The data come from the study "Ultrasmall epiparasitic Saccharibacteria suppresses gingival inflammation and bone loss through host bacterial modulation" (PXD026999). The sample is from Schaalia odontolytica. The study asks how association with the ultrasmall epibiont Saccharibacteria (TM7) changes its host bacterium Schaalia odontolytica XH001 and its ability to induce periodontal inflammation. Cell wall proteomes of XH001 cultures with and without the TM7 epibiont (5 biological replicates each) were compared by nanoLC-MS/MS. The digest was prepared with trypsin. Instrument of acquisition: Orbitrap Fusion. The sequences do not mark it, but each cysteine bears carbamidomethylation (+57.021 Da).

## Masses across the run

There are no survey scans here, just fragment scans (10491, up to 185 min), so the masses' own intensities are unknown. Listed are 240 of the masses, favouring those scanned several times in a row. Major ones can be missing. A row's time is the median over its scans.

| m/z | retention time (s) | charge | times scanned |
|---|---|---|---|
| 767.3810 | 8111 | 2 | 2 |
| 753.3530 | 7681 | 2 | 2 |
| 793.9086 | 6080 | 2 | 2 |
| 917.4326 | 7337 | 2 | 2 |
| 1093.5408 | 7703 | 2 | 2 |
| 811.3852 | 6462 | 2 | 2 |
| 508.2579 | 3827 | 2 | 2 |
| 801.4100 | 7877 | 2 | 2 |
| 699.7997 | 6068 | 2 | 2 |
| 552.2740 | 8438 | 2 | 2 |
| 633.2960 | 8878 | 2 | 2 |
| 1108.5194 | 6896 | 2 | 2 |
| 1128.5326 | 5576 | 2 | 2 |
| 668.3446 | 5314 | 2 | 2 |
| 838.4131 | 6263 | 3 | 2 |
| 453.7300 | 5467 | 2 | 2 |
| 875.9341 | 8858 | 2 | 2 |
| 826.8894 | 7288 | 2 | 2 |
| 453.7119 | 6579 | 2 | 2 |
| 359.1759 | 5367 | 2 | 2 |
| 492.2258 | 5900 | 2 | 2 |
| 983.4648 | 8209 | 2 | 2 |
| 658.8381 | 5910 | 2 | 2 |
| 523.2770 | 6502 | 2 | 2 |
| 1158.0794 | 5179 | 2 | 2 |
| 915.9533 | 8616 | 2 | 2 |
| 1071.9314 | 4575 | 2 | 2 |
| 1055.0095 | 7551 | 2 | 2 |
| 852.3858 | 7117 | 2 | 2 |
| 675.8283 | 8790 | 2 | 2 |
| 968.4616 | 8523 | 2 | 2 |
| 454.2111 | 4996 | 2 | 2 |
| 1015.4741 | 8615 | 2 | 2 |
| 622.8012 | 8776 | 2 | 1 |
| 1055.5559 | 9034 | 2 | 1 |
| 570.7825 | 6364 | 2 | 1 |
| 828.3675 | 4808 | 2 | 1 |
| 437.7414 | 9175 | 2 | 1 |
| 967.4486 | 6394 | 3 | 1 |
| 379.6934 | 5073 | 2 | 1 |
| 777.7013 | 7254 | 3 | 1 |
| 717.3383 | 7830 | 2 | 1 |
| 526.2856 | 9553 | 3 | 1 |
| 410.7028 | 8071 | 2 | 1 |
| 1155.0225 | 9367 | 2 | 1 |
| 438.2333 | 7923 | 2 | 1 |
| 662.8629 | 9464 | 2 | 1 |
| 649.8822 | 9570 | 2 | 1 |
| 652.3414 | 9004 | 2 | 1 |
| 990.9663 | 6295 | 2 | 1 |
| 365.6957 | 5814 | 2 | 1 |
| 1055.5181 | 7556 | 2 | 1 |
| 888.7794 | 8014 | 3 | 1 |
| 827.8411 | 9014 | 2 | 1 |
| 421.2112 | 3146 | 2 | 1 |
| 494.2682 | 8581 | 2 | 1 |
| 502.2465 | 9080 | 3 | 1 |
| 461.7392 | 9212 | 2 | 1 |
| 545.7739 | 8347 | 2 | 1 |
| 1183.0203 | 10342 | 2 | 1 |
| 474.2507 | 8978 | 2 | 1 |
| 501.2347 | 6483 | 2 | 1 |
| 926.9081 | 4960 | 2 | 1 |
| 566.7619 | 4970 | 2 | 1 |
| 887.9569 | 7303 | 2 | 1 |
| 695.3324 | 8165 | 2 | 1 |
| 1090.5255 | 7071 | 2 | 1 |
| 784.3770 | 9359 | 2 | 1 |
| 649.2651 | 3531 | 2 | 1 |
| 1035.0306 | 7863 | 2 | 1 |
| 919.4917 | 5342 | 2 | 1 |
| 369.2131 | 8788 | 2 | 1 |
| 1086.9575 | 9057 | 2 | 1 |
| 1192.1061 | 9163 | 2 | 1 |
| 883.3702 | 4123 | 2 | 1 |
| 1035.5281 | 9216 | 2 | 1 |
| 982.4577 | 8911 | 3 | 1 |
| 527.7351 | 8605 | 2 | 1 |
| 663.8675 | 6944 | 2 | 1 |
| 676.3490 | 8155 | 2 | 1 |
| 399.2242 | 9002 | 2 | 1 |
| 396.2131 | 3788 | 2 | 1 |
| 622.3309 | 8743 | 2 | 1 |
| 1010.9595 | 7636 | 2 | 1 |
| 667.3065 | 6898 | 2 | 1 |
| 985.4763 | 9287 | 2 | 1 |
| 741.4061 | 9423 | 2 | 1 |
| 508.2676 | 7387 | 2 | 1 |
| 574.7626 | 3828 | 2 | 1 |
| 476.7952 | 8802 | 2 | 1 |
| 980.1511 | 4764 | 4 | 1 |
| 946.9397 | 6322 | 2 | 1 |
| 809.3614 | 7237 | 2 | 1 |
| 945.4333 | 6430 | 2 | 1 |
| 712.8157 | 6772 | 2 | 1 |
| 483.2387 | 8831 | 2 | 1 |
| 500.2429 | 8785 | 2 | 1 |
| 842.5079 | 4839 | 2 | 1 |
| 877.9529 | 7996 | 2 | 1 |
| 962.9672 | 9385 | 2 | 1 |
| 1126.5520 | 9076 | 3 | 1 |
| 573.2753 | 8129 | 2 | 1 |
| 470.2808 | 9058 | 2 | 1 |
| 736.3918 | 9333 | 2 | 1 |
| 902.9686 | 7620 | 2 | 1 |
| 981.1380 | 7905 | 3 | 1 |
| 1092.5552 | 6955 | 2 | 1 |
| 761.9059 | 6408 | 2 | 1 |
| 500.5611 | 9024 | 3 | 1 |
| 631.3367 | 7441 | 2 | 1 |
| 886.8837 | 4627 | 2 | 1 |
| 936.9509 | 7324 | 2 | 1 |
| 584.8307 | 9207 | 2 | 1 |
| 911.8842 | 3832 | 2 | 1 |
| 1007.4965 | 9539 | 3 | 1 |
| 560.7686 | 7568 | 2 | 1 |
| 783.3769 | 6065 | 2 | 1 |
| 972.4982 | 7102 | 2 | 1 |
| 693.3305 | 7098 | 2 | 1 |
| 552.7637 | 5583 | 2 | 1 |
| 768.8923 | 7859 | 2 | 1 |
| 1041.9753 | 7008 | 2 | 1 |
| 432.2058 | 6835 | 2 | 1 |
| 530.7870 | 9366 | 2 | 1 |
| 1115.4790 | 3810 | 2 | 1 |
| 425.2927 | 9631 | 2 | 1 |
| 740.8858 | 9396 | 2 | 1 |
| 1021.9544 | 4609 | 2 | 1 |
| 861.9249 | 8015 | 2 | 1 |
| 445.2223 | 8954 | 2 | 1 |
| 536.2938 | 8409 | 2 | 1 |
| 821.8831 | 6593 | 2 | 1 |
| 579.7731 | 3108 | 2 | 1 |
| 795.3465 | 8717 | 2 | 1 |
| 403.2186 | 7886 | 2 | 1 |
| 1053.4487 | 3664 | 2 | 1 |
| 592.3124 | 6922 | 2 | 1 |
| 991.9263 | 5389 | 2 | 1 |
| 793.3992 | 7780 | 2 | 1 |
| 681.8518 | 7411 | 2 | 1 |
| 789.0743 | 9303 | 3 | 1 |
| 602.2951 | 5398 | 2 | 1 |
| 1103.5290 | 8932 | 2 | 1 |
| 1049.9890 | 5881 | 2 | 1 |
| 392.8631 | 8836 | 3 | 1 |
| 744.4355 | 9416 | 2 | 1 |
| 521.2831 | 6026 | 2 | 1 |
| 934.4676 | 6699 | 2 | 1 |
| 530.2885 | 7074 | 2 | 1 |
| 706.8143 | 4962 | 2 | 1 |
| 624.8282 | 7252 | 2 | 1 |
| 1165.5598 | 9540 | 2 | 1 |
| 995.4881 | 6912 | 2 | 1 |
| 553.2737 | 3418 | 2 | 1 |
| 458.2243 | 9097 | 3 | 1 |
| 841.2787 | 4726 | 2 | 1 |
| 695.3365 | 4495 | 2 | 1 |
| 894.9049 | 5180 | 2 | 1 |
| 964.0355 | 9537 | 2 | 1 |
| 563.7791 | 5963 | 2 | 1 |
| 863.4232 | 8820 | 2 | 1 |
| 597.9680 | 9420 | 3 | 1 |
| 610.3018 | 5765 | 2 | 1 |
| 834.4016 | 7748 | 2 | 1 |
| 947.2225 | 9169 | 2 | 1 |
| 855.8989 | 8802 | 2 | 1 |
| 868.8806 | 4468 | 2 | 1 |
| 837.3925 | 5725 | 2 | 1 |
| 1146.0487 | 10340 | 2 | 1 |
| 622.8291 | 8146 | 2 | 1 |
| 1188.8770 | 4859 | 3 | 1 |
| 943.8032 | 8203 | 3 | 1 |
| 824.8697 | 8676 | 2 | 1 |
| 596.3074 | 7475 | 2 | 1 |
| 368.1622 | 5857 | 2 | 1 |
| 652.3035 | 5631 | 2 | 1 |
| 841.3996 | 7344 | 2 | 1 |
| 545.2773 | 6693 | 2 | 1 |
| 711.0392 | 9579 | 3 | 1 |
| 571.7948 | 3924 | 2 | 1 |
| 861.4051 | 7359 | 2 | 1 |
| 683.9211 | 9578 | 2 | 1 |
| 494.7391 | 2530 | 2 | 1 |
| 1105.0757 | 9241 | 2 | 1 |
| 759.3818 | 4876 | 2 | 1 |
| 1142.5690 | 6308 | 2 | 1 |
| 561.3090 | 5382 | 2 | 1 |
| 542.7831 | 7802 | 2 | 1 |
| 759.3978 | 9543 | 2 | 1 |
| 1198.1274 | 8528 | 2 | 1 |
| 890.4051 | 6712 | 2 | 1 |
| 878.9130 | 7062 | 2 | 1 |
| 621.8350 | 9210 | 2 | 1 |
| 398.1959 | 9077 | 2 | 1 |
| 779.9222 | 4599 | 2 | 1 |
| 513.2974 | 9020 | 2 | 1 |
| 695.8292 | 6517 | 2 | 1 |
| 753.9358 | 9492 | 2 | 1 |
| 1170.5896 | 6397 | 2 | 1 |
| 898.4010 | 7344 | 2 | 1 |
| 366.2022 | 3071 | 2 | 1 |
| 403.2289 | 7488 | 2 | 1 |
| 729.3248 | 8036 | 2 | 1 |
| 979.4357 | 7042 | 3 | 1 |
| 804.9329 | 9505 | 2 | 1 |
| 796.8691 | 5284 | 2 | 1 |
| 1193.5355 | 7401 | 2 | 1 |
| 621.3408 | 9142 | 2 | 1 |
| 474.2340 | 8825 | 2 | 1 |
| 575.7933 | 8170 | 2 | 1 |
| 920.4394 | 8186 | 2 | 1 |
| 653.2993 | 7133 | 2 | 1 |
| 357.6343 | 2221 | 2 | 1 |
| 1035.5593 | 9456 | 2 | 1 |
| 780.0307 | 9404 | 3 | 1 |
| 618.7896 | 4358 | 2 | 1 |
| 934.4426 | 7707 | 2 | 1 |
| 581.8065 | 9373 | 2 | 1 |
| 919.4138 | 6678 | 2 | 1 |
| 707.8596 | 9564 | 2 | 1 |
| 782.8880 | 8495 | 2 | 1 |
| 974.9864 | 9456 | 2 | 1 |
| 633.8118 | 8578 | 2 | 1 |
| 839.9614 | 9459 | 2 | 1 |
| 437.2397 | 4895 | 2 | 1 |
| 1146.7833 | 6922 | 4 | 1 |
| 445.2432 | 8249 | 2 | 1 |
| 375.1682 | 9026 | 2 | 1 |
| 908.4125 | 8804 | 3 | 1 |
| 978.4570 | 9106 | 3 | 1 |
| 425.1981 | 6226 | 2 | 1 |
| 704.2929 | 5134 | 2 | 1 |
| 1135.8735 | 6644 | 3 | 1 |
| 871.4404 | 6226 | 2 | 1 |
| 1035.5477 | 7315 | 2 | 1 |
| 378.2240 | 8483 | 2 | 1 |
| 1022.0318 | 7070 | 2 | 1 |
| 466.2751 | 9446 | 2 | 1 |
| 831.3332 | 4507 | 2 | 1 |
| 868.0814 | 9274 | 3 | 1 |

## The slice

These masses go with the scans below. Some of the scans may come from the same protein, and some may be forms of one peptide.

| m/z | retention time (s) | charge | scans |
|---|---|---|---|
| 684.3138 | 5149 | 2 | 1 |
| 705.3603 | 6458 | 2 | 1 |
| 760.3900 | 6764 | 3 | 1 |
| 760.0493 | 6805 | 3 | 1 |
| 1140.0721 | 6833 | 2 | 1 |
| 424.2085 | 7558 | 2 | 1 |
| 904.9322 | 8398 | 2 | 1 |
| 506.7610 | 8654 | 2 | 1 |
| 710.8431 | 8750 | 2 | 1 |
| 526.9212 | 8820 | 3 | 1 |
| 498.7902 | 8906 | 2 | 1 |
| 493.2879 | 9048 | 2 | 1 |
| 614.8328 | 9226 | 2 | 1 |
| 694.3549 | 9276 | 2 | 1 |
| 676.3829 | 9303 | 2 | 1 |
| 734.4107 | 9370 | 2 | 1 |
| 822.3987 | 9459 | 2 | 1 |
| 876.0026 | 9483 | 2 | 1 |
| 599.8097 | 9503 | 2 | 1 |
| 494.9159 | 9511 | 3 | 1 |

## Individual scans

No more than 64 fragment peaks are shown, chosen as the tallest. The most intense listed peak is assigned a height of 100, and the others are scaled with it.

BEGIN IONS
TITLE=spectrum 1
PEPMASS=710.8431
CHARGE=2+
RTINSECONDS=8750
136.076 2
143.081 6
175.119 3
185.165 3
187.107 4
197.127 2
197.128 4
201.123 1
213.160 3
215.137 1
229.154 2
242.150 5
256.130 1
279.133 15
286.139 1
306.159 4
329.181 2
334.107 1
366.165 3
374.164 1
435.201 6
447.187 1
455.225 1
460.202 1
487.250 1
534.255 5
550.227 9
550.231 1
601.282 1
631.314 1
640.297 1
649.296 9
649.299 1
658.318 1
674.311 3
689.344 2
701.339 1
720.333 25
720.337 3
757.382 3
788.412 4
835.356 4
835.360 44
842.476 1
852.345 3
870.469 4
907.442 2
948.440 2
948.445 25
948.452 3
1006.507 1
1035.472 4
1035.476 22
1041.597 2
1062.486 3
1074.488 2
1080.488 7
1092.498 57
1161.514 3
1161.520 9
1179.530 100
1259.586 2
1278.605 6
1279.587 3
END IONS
ID: AAVSGSLDAVDEMR (confidence 99%)
Matched peaks:
1179.530 → y11
1092.498 → y10
835.360 → y7
720.333 → y6
948.445 → y8
1035.476 → y9
1161.520 → y11-H2O
550.227 → y4
649.296 → y5
435.201 → y3
143.081 → b2
1278.605 → y12
242.150 → b3
306.159 → y2
187.107 → internal VS
175.119 → y1
329.181 → b4
1074.488 → y10-H2O
201.123 → internal SL
455.225 → b6-H2O
701.339 → b8
286.139 → internal DAV

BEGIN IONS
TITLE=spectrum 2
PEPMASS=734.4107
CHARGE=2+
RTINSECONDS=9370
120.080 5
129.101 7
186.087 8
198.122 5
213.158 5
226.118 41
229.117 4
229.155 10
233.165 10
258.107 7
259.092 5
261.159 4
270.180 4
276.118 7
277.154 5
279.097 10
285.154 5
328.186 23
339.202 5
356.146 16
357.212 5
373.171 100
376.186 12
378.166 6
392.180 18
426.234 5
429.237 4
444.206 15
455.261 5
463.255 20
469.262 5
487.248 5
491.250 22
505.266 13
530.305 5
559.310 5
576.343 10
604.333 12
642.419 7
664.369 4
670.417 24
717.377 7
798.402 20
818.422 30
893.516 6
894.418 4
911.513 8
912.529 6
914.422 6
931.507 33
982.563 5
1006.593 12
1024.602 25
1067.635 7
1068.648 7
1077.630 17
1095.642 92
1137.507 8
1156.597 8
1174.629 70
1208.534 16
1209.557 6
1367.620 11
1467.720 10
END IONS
ID: KILSDLPGSIAPQE (confidence 80%)
Matched peaks:
373.171 → y3
1095.642 → b11
1024.602 → b10
670.417 → b6
798.402 → y8
1077.630 → b11-H2O
356.146 → y3-NH3
444.206 → y4
1006.593 → b10-H2O
911.513 → b9
276.118 → y2
258.107 → y2-H2O
642.419 → a6
893.516 → b9-H2O
259.092 → y2-NH3
426.234 → internal PGSIA
429.237 → internal ILSD

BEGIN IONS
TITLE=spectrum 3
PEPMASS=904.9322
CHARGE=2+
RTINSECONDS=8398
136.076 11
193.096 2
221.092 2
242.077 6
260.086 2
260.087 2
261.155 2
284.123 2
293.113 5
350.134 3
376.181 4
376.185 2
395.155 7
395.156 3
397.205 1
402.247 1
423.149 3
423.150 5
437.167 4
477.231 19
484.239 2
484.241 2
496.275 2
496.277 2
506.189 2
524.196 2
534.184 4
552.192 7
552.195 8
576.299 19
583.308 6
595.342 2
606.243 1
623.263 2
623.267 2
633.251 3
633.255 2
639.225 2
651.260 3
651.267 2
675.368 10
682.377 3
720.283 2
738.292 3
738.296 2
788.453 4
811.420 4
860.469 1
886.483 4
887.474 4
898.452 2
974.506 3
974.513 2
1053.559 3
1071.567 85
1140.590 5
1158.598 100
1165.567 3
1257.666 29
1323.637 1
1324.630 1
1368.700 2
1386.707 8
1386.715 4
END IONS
ID: DSGYEVSPADIVVTN[Deamidated]GGK (confidence 99%)
Matched peaks:
1158.598 → y12
1071.567 → y11
1257.666 → y13
576.299 → y6
477.231 → y5
136.076 → Imm-Y
675.368 → y7
1386.707 → y14
552.195 → b5
395.155 → a4
242.077 → b3-H2O
293.113 → internal YE
423.150 → b4
1140.590 → y12-H2O
437.167 → internal SGYE
788.453 → y8
376.181 → y4
534.184 → b5-H2O
350.134 → internal GYE
651.260 → b6
738.292 → b7
1053.559 → y11-H2O
633.251 → b6-H2O
193.096 → internal GY-CO
720.283 → b7-H2O
221.092 → internal GY
261.155 → y3
284.123 → internal PAD
524.196 → a5
1368.700 → y14-H2O
260.087 → b3
595.342 → internal PADIVV
496.277 → internal PADIV
623.267 → a6
974.513 → y10
397.205 → internal PADI

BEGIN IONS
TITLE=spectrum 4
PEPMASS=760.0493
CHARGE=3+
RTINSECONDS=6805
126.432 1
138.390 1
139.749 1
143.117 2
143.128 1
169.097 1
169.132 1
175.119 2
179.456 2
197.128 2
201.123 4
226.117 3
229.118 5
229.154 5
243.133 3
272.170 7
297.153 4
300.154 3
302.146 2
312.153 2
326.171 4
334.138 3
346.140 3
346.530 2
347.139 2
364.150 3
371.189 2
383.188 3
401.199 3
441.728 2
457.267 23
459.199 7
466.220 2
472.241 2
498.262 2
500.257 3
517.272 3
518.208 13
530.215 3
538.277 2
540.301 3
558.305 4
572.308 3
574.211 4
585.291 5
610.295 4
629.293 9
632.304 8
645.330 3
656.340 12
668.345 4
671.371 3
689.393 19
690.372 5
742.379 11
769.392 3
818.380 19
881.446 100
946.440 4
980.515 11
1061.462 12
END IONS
ID: VEATPAQATQATEVPQASPEPR (confidence 90%)
Matched peaks:
881.446 → y8
656.340 → y6
980.515 → y9
272.170 → y2
229.118 → b2
585.291 → y5
326.171 → internal EVP
297.153 → internal PAQ
201.123 → a2
401.199 → b4
226.117 → internal PQ
383.188 → b4-H2O
300.154 → b3
498.262 → b5
197.128 → internal VP
175.119 → y1
169.097 → internal PA
169.132 → internal VP-CO

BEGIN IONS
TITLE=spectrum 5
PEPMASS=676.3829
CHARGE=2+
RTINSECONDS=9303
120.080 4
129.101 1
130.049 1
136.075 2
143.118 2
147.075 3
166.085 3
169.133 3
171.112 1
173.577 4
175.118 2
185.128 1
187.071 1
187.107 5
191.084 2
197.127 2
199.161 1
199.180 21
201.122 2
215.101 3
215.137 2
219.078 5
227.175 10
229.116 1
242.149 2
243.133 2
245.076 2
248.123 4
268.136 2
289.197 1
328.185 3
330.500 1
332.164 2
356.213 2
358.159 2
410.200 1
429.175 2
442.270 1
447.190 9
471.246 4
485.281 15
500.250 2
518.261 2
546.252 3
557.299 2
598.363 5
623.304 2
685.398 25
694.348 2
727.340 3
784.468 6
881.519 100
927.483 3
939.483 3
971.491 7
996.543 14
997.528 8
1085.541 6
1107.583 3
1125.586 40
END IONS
ID: LIEDPVSLPAAAR (confidence 99%)
Matched peaks:
881.519 → y9
1125.586 → y11
685.398 → y7
199.180 → a2
485.281 → y5
996.543 → y10
227.175 → b2
784.468 → y8
598.363 → y6
187.107 → internal VS
471.246 → b4
1107.583 → y11-H2O
169.133 → internal PV-CO
243.133 → internal IE
197.127 → internal PV
356.213 → b3
358.159 → internal IED
215.137 → internal IE-CO
245.076 → internal ED
175.118 → y1
201.122 → internal SL

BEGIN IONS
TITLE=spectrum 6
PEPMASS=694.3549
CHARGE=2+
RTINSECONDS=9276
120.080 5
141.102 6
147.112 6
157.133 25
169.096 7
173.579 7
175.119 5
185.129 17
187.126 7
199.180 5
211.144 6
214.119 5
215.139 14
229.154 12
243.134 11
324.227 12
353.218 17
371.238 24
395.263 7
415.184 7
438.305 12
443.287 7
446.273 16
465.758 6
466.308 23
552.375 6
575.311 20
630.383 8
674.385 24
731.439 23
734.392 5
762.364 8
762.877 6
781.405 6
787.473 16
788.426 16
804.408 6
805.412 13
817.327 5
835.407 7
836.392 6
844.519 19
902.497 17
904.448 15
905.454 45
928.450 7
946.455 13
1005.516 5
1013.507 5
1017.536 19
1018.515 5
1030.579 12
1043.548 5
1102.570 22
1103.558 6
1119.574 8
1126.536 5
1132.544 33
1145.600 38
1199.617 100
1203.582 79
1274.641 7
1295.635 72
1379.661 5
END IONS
ID: ALADDDLVEGITR (confidence 99%)
Matched peaks:
1203.582 → y11
1132.544 → y10
157.133 → a2
371.238 → y3-H2O
674.385 → y6
575.311 → y5
1017.536 → y9
902.497 → y8
185.129 → b2
787.473 → y7
446.273 → y4
415.184 → internal LADD
175.119 → y1

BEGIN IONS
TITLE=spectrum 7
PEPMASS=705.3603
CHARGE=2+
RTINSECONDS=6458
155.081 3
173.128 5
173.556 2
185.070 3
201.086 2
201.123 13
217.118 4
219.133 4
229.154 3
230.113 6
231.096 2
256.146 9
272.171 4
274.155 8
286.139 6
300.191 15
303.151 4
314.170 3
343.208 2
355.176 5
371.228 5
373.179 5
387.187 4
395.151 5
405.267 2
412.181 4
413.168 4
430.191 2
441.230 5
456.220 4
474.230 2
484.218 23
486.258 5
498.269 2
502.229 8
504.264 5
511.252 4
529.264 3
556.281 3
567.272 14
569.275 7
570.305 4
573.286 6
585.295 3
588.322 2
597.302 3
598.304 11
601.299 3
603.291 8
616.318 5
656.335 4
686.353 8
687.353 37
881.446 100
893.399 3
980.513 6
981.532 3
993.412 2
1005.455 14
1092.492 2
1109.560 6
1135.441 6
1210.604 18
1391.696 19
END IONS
Against scan 4, this peptide measures about 868.42 Da lighter. The peaks in common include that scan's y2, y5, y6, y8 and y9.
ID: QATEVPQASPEPR (confidence 90%)
Matched peaks:
881.446 → y8
1210.604 → y11
1109.560 → y10
980.513 → y9
441.230 → y8^2
412.181 → b4-H2O
511.252 → b5-H2O
272.171 → y2
656.335 → y6
413.168 → b4-NH3
597.302 → y11-NH3^2
585.295 → y5
529.264 → b5
498.269 → y4
430.191 → b4

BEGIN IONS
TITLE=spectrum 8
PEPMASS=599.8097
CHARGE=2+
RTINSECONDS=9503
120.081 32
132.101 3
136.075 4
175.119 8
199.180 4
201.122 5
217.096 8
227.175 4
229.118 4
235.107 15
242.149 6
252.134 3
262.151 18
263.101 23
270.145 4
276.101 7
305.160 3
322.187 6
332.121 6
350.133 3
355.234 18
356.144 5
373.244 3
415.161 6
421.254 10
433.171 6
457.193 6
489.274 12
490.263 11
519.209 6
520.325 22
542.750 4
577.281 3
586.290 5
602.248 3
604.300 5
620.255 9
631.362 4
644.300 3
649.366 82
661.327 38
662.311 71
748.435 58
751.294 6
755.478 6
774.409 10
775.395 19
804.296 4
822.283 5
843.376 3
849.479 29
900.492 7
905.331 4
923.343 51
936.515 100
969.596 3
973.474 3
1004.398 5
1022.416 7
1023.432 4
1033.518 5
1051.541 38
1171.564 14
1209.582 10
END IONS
ID: FDSTVEVVFR (confidence 99%)
Matched peaks:
936.515 → y8
649.366 → y5
748.435 → y6
1051.541 → y9
120.081 → Imm-F
849.479 → y7
263.101 → b2
520.325 → y4
235.107 → a2
421.254 → y3
175.119 → y1
433.171 → b4-H2O
322.187 → y2
332.121 → b3-H2O
201.122 → internal TV
631.362 → y5-H2O
229.118 → internal VE
305.160 → y2-NH3
350.133 → b3

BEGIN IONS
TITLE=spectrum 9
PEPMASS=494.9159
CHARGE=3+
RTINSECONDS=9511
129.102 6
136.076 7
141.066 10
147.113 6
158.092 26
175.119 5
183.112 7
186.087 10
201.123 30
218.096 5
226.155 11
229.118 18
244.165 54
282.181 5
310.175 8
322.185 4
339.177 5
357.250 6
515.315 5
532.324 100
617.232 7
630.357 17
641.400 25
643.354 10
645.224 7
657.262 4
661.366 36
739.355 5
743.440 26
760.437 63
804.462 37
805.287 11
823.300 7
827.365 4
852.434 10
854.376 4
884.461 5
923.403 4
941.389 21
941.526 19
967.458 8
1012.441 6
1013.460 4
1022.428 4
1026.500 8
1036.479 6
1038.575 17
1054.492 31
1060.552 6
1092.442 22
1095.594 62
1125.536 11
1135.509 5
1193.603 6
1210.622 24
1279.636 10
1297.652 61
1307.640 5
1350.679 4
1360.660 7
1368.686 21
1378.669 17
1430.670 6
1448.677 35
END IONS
ID: NASDGPHYGLNLPK (confidence 99%)
Matched peaks:
1095.594 → y10
1297.652 → y12
244.165 → y2
804.462 → y7
158.092 → a2
641.400 → y6
1210.622 → y11
1368.686 → y13
941.526 → y8
1038.575 → y9
226.155 → y2-H2O
1279.636 → y12-H2O
186.087 → b2
136.076 → Imm-Y
129.102 → y1-H2O
147.113 → y1
1012.441 → b10
357.250 → y3
1193.603 → y11-NH3
1350.679 → y13-H2O

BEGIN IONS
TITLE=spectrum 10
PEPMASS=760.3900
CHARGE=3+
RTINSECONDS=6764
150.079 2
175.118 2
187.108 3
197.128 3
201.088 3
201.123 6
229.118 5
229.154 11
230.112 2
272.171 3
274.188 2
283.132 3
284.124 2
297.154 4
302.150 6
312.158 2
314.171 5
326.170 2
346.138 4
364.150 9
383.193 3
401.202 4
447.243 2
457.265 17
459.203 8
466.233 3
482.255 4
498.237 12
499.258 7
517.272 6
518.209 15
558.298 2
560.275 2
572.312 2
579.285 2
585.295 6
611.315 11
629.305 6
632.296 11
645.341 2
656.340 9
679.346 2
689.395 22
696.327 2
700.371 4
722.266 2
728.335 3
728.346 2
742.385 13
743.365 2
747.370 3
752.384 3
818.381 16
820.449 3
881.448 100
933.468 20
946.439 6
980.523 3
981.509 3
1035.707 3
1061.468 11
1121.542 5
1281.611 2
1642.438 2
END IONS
ID: VEATPAQATQATEVPQASPEPR isolated at M+1 (confidence 90%)
Matched peaks:
881.448 → y8
656.340 → y6
201.123 → a2
585.295 → y5
229.118 → b2
297.154 → internal PAQ
401.202 → b4
482.255 → y9-NH3^2
980.523 → y9
747.370 → y14-NH3^2
272.171 → y2
383.193 → b4-H2O
1281.611 → b13-NH3
679.346 → b7-H2O
175.118 → y1
326.170 → internal EVP

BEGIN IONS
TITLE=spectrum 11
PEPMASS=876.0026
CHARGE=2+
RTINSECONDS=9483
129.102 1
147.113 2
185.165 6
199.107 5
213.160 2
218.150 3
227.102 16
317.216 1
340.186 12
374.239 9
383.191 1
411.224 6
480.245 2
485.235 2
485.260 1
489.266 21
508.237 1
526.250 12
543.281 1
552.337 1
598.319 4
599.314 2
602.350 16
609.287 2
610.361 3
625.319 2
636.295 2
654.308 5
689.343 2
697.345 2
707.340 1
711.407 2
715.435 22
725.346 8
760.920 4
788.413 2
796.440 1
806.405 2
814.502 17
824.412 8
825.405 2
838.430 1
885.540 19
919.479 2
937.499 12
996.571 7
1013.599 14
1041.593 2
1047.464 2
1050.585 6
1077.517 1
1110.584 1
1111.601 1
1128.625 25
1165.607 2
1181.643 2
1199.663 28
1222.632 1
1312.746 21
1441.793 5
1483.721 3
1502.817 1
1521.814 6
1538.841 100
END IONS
ID: LVPELADQAVILN[Deamidated]GVAK (confidence 99%)
Matched peaks:
1538.841 → y15
1199.663 → y12
1128.625 → y11
715.435 → y7
1312.746 → y13
489.266 → y5
885.540 → y9
814.502 → y8
227.102 → internal PE
602.350 → y6
1013.599 → y10
340.186 → internal PEL
526.250 → internal PELAD
937.499 → b9
374.239 → y4
996.571 → y10-NH3
1521.814 → y15-NH3
411.224 → internal PELA
185.165 → a2
1441.793 → y14
654.308 → internal PELADQ
199.107 → internal PE-CO
760.920 → y15-H2O^2
218.150 → y2
213.160 → b2
1181.643 → y12-H2O
919.479 → b9-H2O
147.113 → y1
129.102 → y1-H2O
1111.601 → y11-NH3
317.216 → y3
552.337 → b5

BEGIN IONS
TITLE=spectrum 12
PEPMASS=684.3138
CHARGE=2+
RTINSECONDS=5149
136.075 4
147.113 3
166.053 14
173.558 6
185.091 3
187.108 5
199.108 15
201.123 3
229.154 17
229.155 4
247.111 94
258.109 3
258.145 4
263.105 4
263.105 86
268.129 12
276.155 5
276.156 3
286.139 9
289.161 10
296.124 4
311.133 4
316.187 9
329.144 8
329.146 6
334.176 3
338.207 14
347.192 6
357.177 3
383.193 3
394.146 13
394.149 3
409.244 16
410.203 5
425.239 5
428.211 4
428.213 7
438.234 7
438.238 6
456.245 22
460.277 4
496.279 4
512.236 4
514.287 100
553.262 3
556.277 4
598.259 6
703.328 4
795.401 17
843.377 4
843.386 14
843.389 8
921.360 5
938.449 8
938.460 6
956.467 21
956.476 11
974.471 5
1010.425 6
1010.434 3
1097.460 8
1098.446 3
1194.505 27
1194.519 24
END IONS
ID: SGTTVQEGTLMPM[Oxidation] (confidence 60%); SGTTVQEGTLM[Oxidation]PM (confidence 15%)
Matched peaks (top candidate):
263.105 → y2
956.467 → b10-H2O
199.108 → y2-CH4SO
843.386 → b9-H2O
166.053 → y1
394.146 → y3
428.213 → b5-H2O
329.146 → b4-H2O
974.471 → b10
556.277 → b6-H2O
703.328 → b7
357.177 → internal VQE

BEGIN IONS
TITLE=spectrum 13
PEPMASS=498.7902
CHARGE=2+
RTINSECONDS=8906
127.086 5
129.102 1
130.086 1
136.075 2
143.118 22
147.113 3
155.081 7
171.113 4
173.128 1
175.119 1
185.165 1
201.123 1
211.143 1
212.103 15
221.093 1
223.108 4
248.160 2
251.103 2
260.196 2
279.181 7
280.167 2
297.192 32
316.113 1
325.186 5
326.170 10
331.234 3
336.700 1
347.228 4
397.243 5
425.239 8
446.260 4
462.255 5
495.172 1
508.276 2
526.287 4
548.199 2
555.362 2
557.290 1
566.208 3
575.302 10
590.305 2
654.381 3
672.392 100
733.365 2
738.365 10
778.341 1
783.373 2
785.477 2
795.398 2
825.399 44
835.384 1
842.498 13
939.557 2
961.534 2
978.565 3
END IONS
ID: GPGIPLDVTK (confidence 99%)
Matched peaks:
672.392 → y6
297.192 → a4
143.118 → internal GI-CO
212.103 → b3
842.498 → y8
326.170 → internal PLD
425.239 → internal PLDV
155.081 → b2
127.086 → a2
462.255 → y4
325.186 → b4
526.287 → internal PLDVT
171.113 → internal GI
347.228 → y3
654.381 → y6-H2O
147.113 → y1
785.477 → y7
248.160 → y2
939.557 → y9
129.102 → y1-H2O
130.086 → y1-NH3
173.128 → internal VT-CO
211.143 → internal IP
336.700 → y6^2
201.123 → internal VT

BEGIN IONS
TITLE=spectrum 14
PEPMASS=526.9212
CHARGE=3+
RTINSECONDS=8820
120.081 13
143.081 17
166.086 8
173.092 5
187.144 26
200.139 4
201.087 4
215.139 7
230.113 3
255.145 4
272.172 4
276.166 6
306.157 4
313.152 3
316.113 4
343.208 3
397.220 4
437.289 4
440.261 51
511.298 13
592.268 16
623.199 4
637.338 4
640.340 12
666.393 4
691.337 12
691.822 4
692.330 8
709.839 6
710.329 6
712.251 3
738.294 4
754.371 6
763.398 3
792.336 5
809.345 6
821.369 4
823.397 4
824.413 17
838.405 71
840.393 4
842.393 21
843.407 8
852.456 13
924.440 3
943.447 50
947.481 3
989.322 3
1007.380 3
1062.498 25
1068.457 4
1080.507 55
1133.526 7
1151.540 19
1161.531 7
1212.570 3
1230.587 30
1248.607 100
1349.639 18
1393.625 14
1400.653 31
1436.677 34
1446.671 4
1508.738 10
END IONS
ID: AASTPAHTSDEAPAPR (confidence 99%)
Matched peaks:
1080.507 → y10
440.261 → y4
943.447 → y9
1436.677 → y14
1230.587 → y12-H2O
1062.498 → y10-H2O
842.393 → y8
1151.540 → y11
1349.639 → y13
143.081 → b2
511.298 → y5
640.340 → y6
1133.526 → y11-H2O
710.329 → y14-NH3^2
709.839 → y14-H2O^2
173.092 → internal EA-CO
255.145 → y2-NH3
1068.457 → b11
201.087 → internal EA
306.157 → internal PAH
272.172 → y2
316.113 → internal DEA
313.152 → b4-H2O
230.113 → b3
343.208 → y3

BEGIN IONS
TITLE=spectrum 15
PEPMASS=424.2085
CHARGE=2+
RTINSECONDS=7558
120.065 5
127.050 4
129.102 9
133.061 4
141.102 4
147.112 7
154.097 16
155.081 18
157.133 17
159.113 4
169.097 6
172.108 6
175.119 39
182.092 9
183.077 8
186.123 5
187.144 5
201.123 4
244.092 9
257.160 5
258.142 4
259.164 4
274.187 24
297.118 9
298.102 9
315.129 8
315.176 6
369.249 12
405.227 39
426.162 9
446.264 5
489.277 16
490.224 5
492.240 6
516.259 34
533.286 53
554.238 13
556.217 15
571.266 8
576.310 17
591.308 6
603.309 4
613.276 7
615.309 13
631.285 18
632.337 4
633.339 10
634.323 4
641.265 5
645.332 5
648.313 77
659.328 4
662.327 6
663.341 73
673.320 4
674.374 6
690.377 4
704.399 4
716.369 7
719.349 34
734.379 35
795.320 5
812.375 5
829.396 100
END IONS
ID: QADQMVR (confidence 99%)
Matched peaks:
648.313 → y5
533.286 → y4
405.227 → y3
175.119 → y1
516.259 → y4-NH3
719.349 → y6
274.187 → y2
631.285 → y5-NH3
556.217 → b5-H2O
426.162 → b4-NH3
298.102 → b3-NH3
244.092 → internal DQ
182.092 → b2-H2O
297.118 → b3-H2O
315.129 → b3
183.077 → b2-NH3
172.108 → a2
257.160 → y2-NH3

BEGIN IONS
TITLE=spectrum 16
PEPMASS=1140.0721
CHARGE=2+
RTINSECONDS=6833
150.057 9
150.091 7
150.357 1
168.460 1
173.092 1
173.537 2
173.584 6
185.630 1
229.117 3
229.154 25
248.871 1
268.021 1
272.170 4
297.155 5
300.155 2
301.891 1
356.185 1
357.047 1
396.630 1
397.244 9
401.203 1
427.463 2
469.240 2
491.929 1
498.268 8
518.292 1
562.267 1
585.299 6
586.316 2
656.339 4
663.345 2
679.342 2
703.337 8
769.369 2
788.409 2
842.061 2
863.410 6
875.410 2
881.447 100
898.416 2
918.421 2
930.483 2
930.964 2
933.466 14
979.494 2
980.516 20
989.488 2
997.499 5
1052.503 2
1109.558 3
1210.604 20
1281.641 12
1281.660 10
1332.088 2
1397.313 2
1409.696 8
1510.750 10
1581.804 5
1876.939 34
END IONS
ID: VEATPAQATQATEVPQASPEPR isolated at M+1 (confidence 99%)
Matched peaks:
881.447 → y8
1210.604 → y11
980.516 → y9
1281.641 → y12
1510.750 → y14
498.268 → y4
1409.696 → y13
585.299 → y5
997.499 → b10
297.155 → internal PAQ
272.170 → y2
656.339 → y6
229.117 → b2
1109.558 → y10
679.342 → b7-H2O
930.964 → y18-NH3^2
979.494 → b10-H2O
469.240 → internal PAQAT
300.155 → b3
401.203 → b4
173.092 → internal AT

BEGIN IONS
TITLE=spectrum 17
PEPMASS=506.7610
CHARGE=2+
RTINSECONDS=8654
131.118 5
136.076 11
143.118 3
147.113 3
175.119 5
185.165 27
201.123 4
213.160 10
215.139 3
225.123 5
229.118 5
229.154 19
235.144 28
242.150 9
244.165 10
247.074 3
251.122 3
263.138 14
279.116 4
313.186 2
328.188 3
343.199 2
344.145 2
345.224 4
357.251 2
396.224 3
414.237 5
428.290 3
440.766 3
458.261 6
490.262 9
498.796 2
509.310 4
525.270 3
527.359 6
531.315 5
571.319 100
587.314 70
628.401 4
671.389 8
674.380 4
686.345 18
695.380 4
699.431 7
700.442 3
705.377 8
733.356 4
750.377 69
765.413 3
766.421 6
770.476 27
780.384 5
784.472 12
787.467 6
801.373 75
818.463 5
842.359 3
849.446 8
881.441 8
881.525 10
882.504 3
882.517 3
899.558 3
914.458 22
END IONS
ID: YVYPSVER (confidence 99%)
Matched peaks:
587.314 → y5
750.377 → y6
235.144 → a2
263.138 → b2
136.076 → Imm-Y
490.262 → y4
849.446 → y7
175.119 → y1
733.356 → y6-NH3

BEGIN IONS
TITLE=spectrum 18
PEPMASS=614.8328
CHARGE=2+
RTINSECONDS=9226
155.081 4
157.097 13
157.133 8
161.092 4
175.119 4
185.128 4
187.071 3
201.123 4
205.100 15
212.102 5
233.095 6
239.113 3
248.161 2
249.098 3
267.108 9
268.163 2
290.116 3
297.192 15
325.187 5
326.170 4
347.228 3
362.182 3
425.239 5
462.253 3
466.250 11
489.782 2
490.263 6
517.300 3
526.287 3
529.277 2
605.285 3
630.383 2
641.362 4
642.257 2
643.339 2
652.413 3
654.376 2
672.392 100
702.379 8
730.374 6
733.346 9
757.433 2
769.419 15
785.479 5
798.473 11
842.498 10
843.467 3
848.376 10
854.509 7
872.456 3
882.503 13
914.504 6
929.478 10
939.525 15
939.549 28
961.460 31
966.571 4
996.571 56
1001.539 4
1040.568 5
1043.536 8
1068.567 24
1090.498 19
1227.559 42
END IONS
Against scan 13, this peptide measures about 232.09 Da heavier. The peaks in common include scan 13's y2, y3, y4, y6, y7, y8 and y9.
ID: TMGPGIPLDVTK (confidence 99%)
Matched peaks:
672.392 → y6
996.571 → y10
939.549 → y9
205.100 → a2
842.498 → y8
233.095 → b2
325.187 → internal GPGI
425.239 → internal PLDV
785.479 → y7
212.102 → internal GPG
326.170 → internal PLD
462.253 → y4
290.116 → b3
347.228 → y3
526.287 → internal PLDVT
268.163 → internal PGI
489.782 → y10-H2O^2
654.376 → y6-H2O
248.161 → y2

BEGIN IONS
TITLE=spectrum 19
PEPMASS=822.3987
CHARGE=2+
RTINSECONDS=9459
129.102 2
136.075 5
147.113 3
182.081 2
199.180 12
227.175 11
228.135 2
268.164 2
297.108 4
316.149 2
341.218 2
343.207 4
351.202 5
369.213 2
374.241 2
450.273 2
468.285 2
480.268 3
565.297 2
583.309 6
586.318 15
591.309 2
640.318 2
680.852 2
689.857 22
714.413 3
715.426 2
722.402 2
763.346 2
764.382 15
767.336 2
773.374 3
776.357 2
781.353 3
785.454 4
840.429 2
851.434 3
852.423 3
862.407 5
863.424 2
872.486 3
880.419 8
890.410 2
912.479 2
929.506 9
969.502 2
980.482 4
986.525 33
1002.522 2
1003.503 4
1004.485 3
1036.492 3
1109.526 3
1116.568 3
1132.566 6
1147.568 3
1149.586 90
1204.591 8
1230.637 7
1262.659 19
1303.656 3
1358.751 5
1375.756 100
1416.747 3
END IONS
ID: LGYGAGDFVPGLTVDY (confidence 85%)
Matched peaks:
764.382 → y7
880.419 → b9
862.407 → b9-H2O
136.075 → Imm-Y
297.108 → y2
852.423 → a9
781.353 → b8
1147.568 → b12
182.081 → y1
763.346 → b8-H2O

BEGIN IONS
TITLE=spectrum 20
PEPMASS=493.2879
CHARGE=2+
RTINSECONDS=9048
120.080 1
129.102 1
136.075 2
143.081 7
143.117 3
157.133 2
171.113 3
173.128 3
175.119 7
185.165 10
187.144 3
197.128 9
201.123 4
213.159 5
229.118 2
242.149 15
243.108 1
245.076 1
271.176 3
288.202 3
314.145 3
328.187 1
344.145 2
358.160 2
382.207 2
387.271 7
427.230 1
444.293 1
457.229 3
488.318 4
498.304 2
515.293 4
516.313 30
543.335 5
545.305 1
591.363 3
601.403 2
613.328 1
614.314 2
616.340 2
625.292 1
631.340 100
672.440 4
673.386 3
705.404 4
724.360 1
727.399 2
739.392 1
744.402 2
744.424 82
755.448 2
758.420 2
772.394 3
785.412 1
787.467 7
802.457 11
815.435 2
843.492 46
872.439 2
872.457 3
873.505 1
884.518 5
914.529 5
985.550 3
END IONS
ID: AAVLDEVLR (confidence 99%)
Matched peaks:
631.340 → y5
744.424 → y6
843.492 → y7
516.313 → y4
242.149 → b3
185.165 → internal VL-CO
387.271 → y3
175.119 → y1
143.081 → b2
914.529 → y8
213.159 → internal VL
201.123 → internal LD-CO
171.113 → internal AV
143.117 → internal AV-CO
288.202 → y2
457.229 → internal VLDE
271.176 → y2-NH3
229.118 → internal LD
727.399 → y6-NH3
614.314 → y5-NH3
358.160 → internal LDE
344.145 → internal DEV
498.304 → y4-H2O
328.187 → internal VLD
613.328 → y5-H2O
245.076 → internal DE

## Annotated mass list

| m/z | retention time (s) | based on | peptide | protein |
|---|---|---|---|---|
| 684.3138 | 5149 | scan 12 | SGTTVQEGTLMPM[Oxidation] (uncertain) | Amino acid ABC transporter substrate-binding protein (A0A0V8RZM4), if the peptide is right |
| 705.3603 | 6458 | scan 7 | QATEVPQASPEPR | ABC transporter domain-containing protein (A0A0V8RYG8) |
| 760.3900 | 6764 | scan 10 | VEATPAQATQATEVPQASPEPR isolated at M+1 | ABC transporter domain-containing protein (A0A0V8RYG8) |
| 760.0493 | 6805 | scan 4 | VEATPAQATQATEVPQASPEPR | ABC transporter domain-containing protein (A0A0V8RYG8) |
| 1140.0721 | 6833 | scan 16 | VEATPAQATQATEVPQASPEPR isolated at M+1 | ABC transporter domain-containing protein (A0A0V8RYG8) |
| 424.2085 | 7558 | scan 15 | QADQMVR | rplA |
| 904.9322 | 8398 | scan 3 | DSGYEVSPADIVVTN[Deamidated]GGK | Aminotransferase (A0A0V8RZY4) |
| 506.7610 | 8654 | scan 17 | YVYPSVER | Aminotransferase (A0A0V8RZY4) |
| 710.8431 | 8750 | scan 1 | AAVSGSLDAVDEMR | Aminotransferase (A0A0V8RZY4) |
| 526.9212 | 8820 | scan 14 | AASTPAHTSDEAPAPR | ABC transporter domain-containing protein (A0A0V8RYG8) |
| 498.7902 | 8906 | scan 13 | GPGIPLDVTK | rplA |
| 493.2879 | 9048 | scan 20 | AAVLDEVLR | rplA |
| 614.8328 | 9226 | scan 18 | TMGPGIPLDVTK | rplA |
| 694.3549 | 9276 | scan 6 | ALADDDLVEGITR | Aminotransferase (A0A0V8RZY4) |
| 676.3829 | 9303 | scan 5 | LIEDPVSLPAAAR | ABC transporter domain-containing protein (A0A0V8RYG8) |
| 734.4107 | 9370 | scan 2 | KILSDLPGSIAPQE (uncertain) | ABC transporter domain-containing protein (A0A0V8RYG8), if the peptide is right |
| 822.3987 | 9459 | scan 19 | LGYGAGDFVPGLTVDY | Amino acid ABC transporter substrate-binding protein (A0A0V8RZM4) |
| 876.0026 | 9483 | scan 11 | LVPELADQAVILN[Deamidated]GVAK | Aminotransferase (A0A0V8RZY4) |
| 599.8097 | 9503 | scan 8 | FDSTVEVVFR | rplA |
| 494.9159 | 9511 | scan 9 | NASDGPHYGLNLPK | Amino acid ABC transporter substrate-binding protein (A0A0V8RZM4) |

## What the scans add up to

- Scans 1, 3, 6, 11 and 17: 5 peptides of Aminotransferase (APY09_04695, A0A0V8RZY4). These scans cover residues 90-107, 228-244, 287-300, 330-337 and 383-395 of its 401 residues.
- Scans 4, 5, 7, 10, 14 and 16: 4 peptides of ABC transporter domain-containing protein (APY09_01800, A0A0V8RYG8). These scans cover residues 32-47, 350-362 and 493-514 of its 559 residues. Scan 2 may belong here too.
- Scans 8, 13, 15, 18 and 20: 5 peptides of Large ribosomal subunit protein uL1 (rplA, A0A857AAS6). These scans cover residues 38-47, 54-60, 190-198 and 217-228 of its 235 residues.
- Scans 9 and 19: 2 peptides of Amino acid ABC transporter substrate-binding protein (APY09_04015, A0A0V8RZM4). These scans cover residues 110-125 and 144-157 of its 210 residues. Scan 12 may belong here too.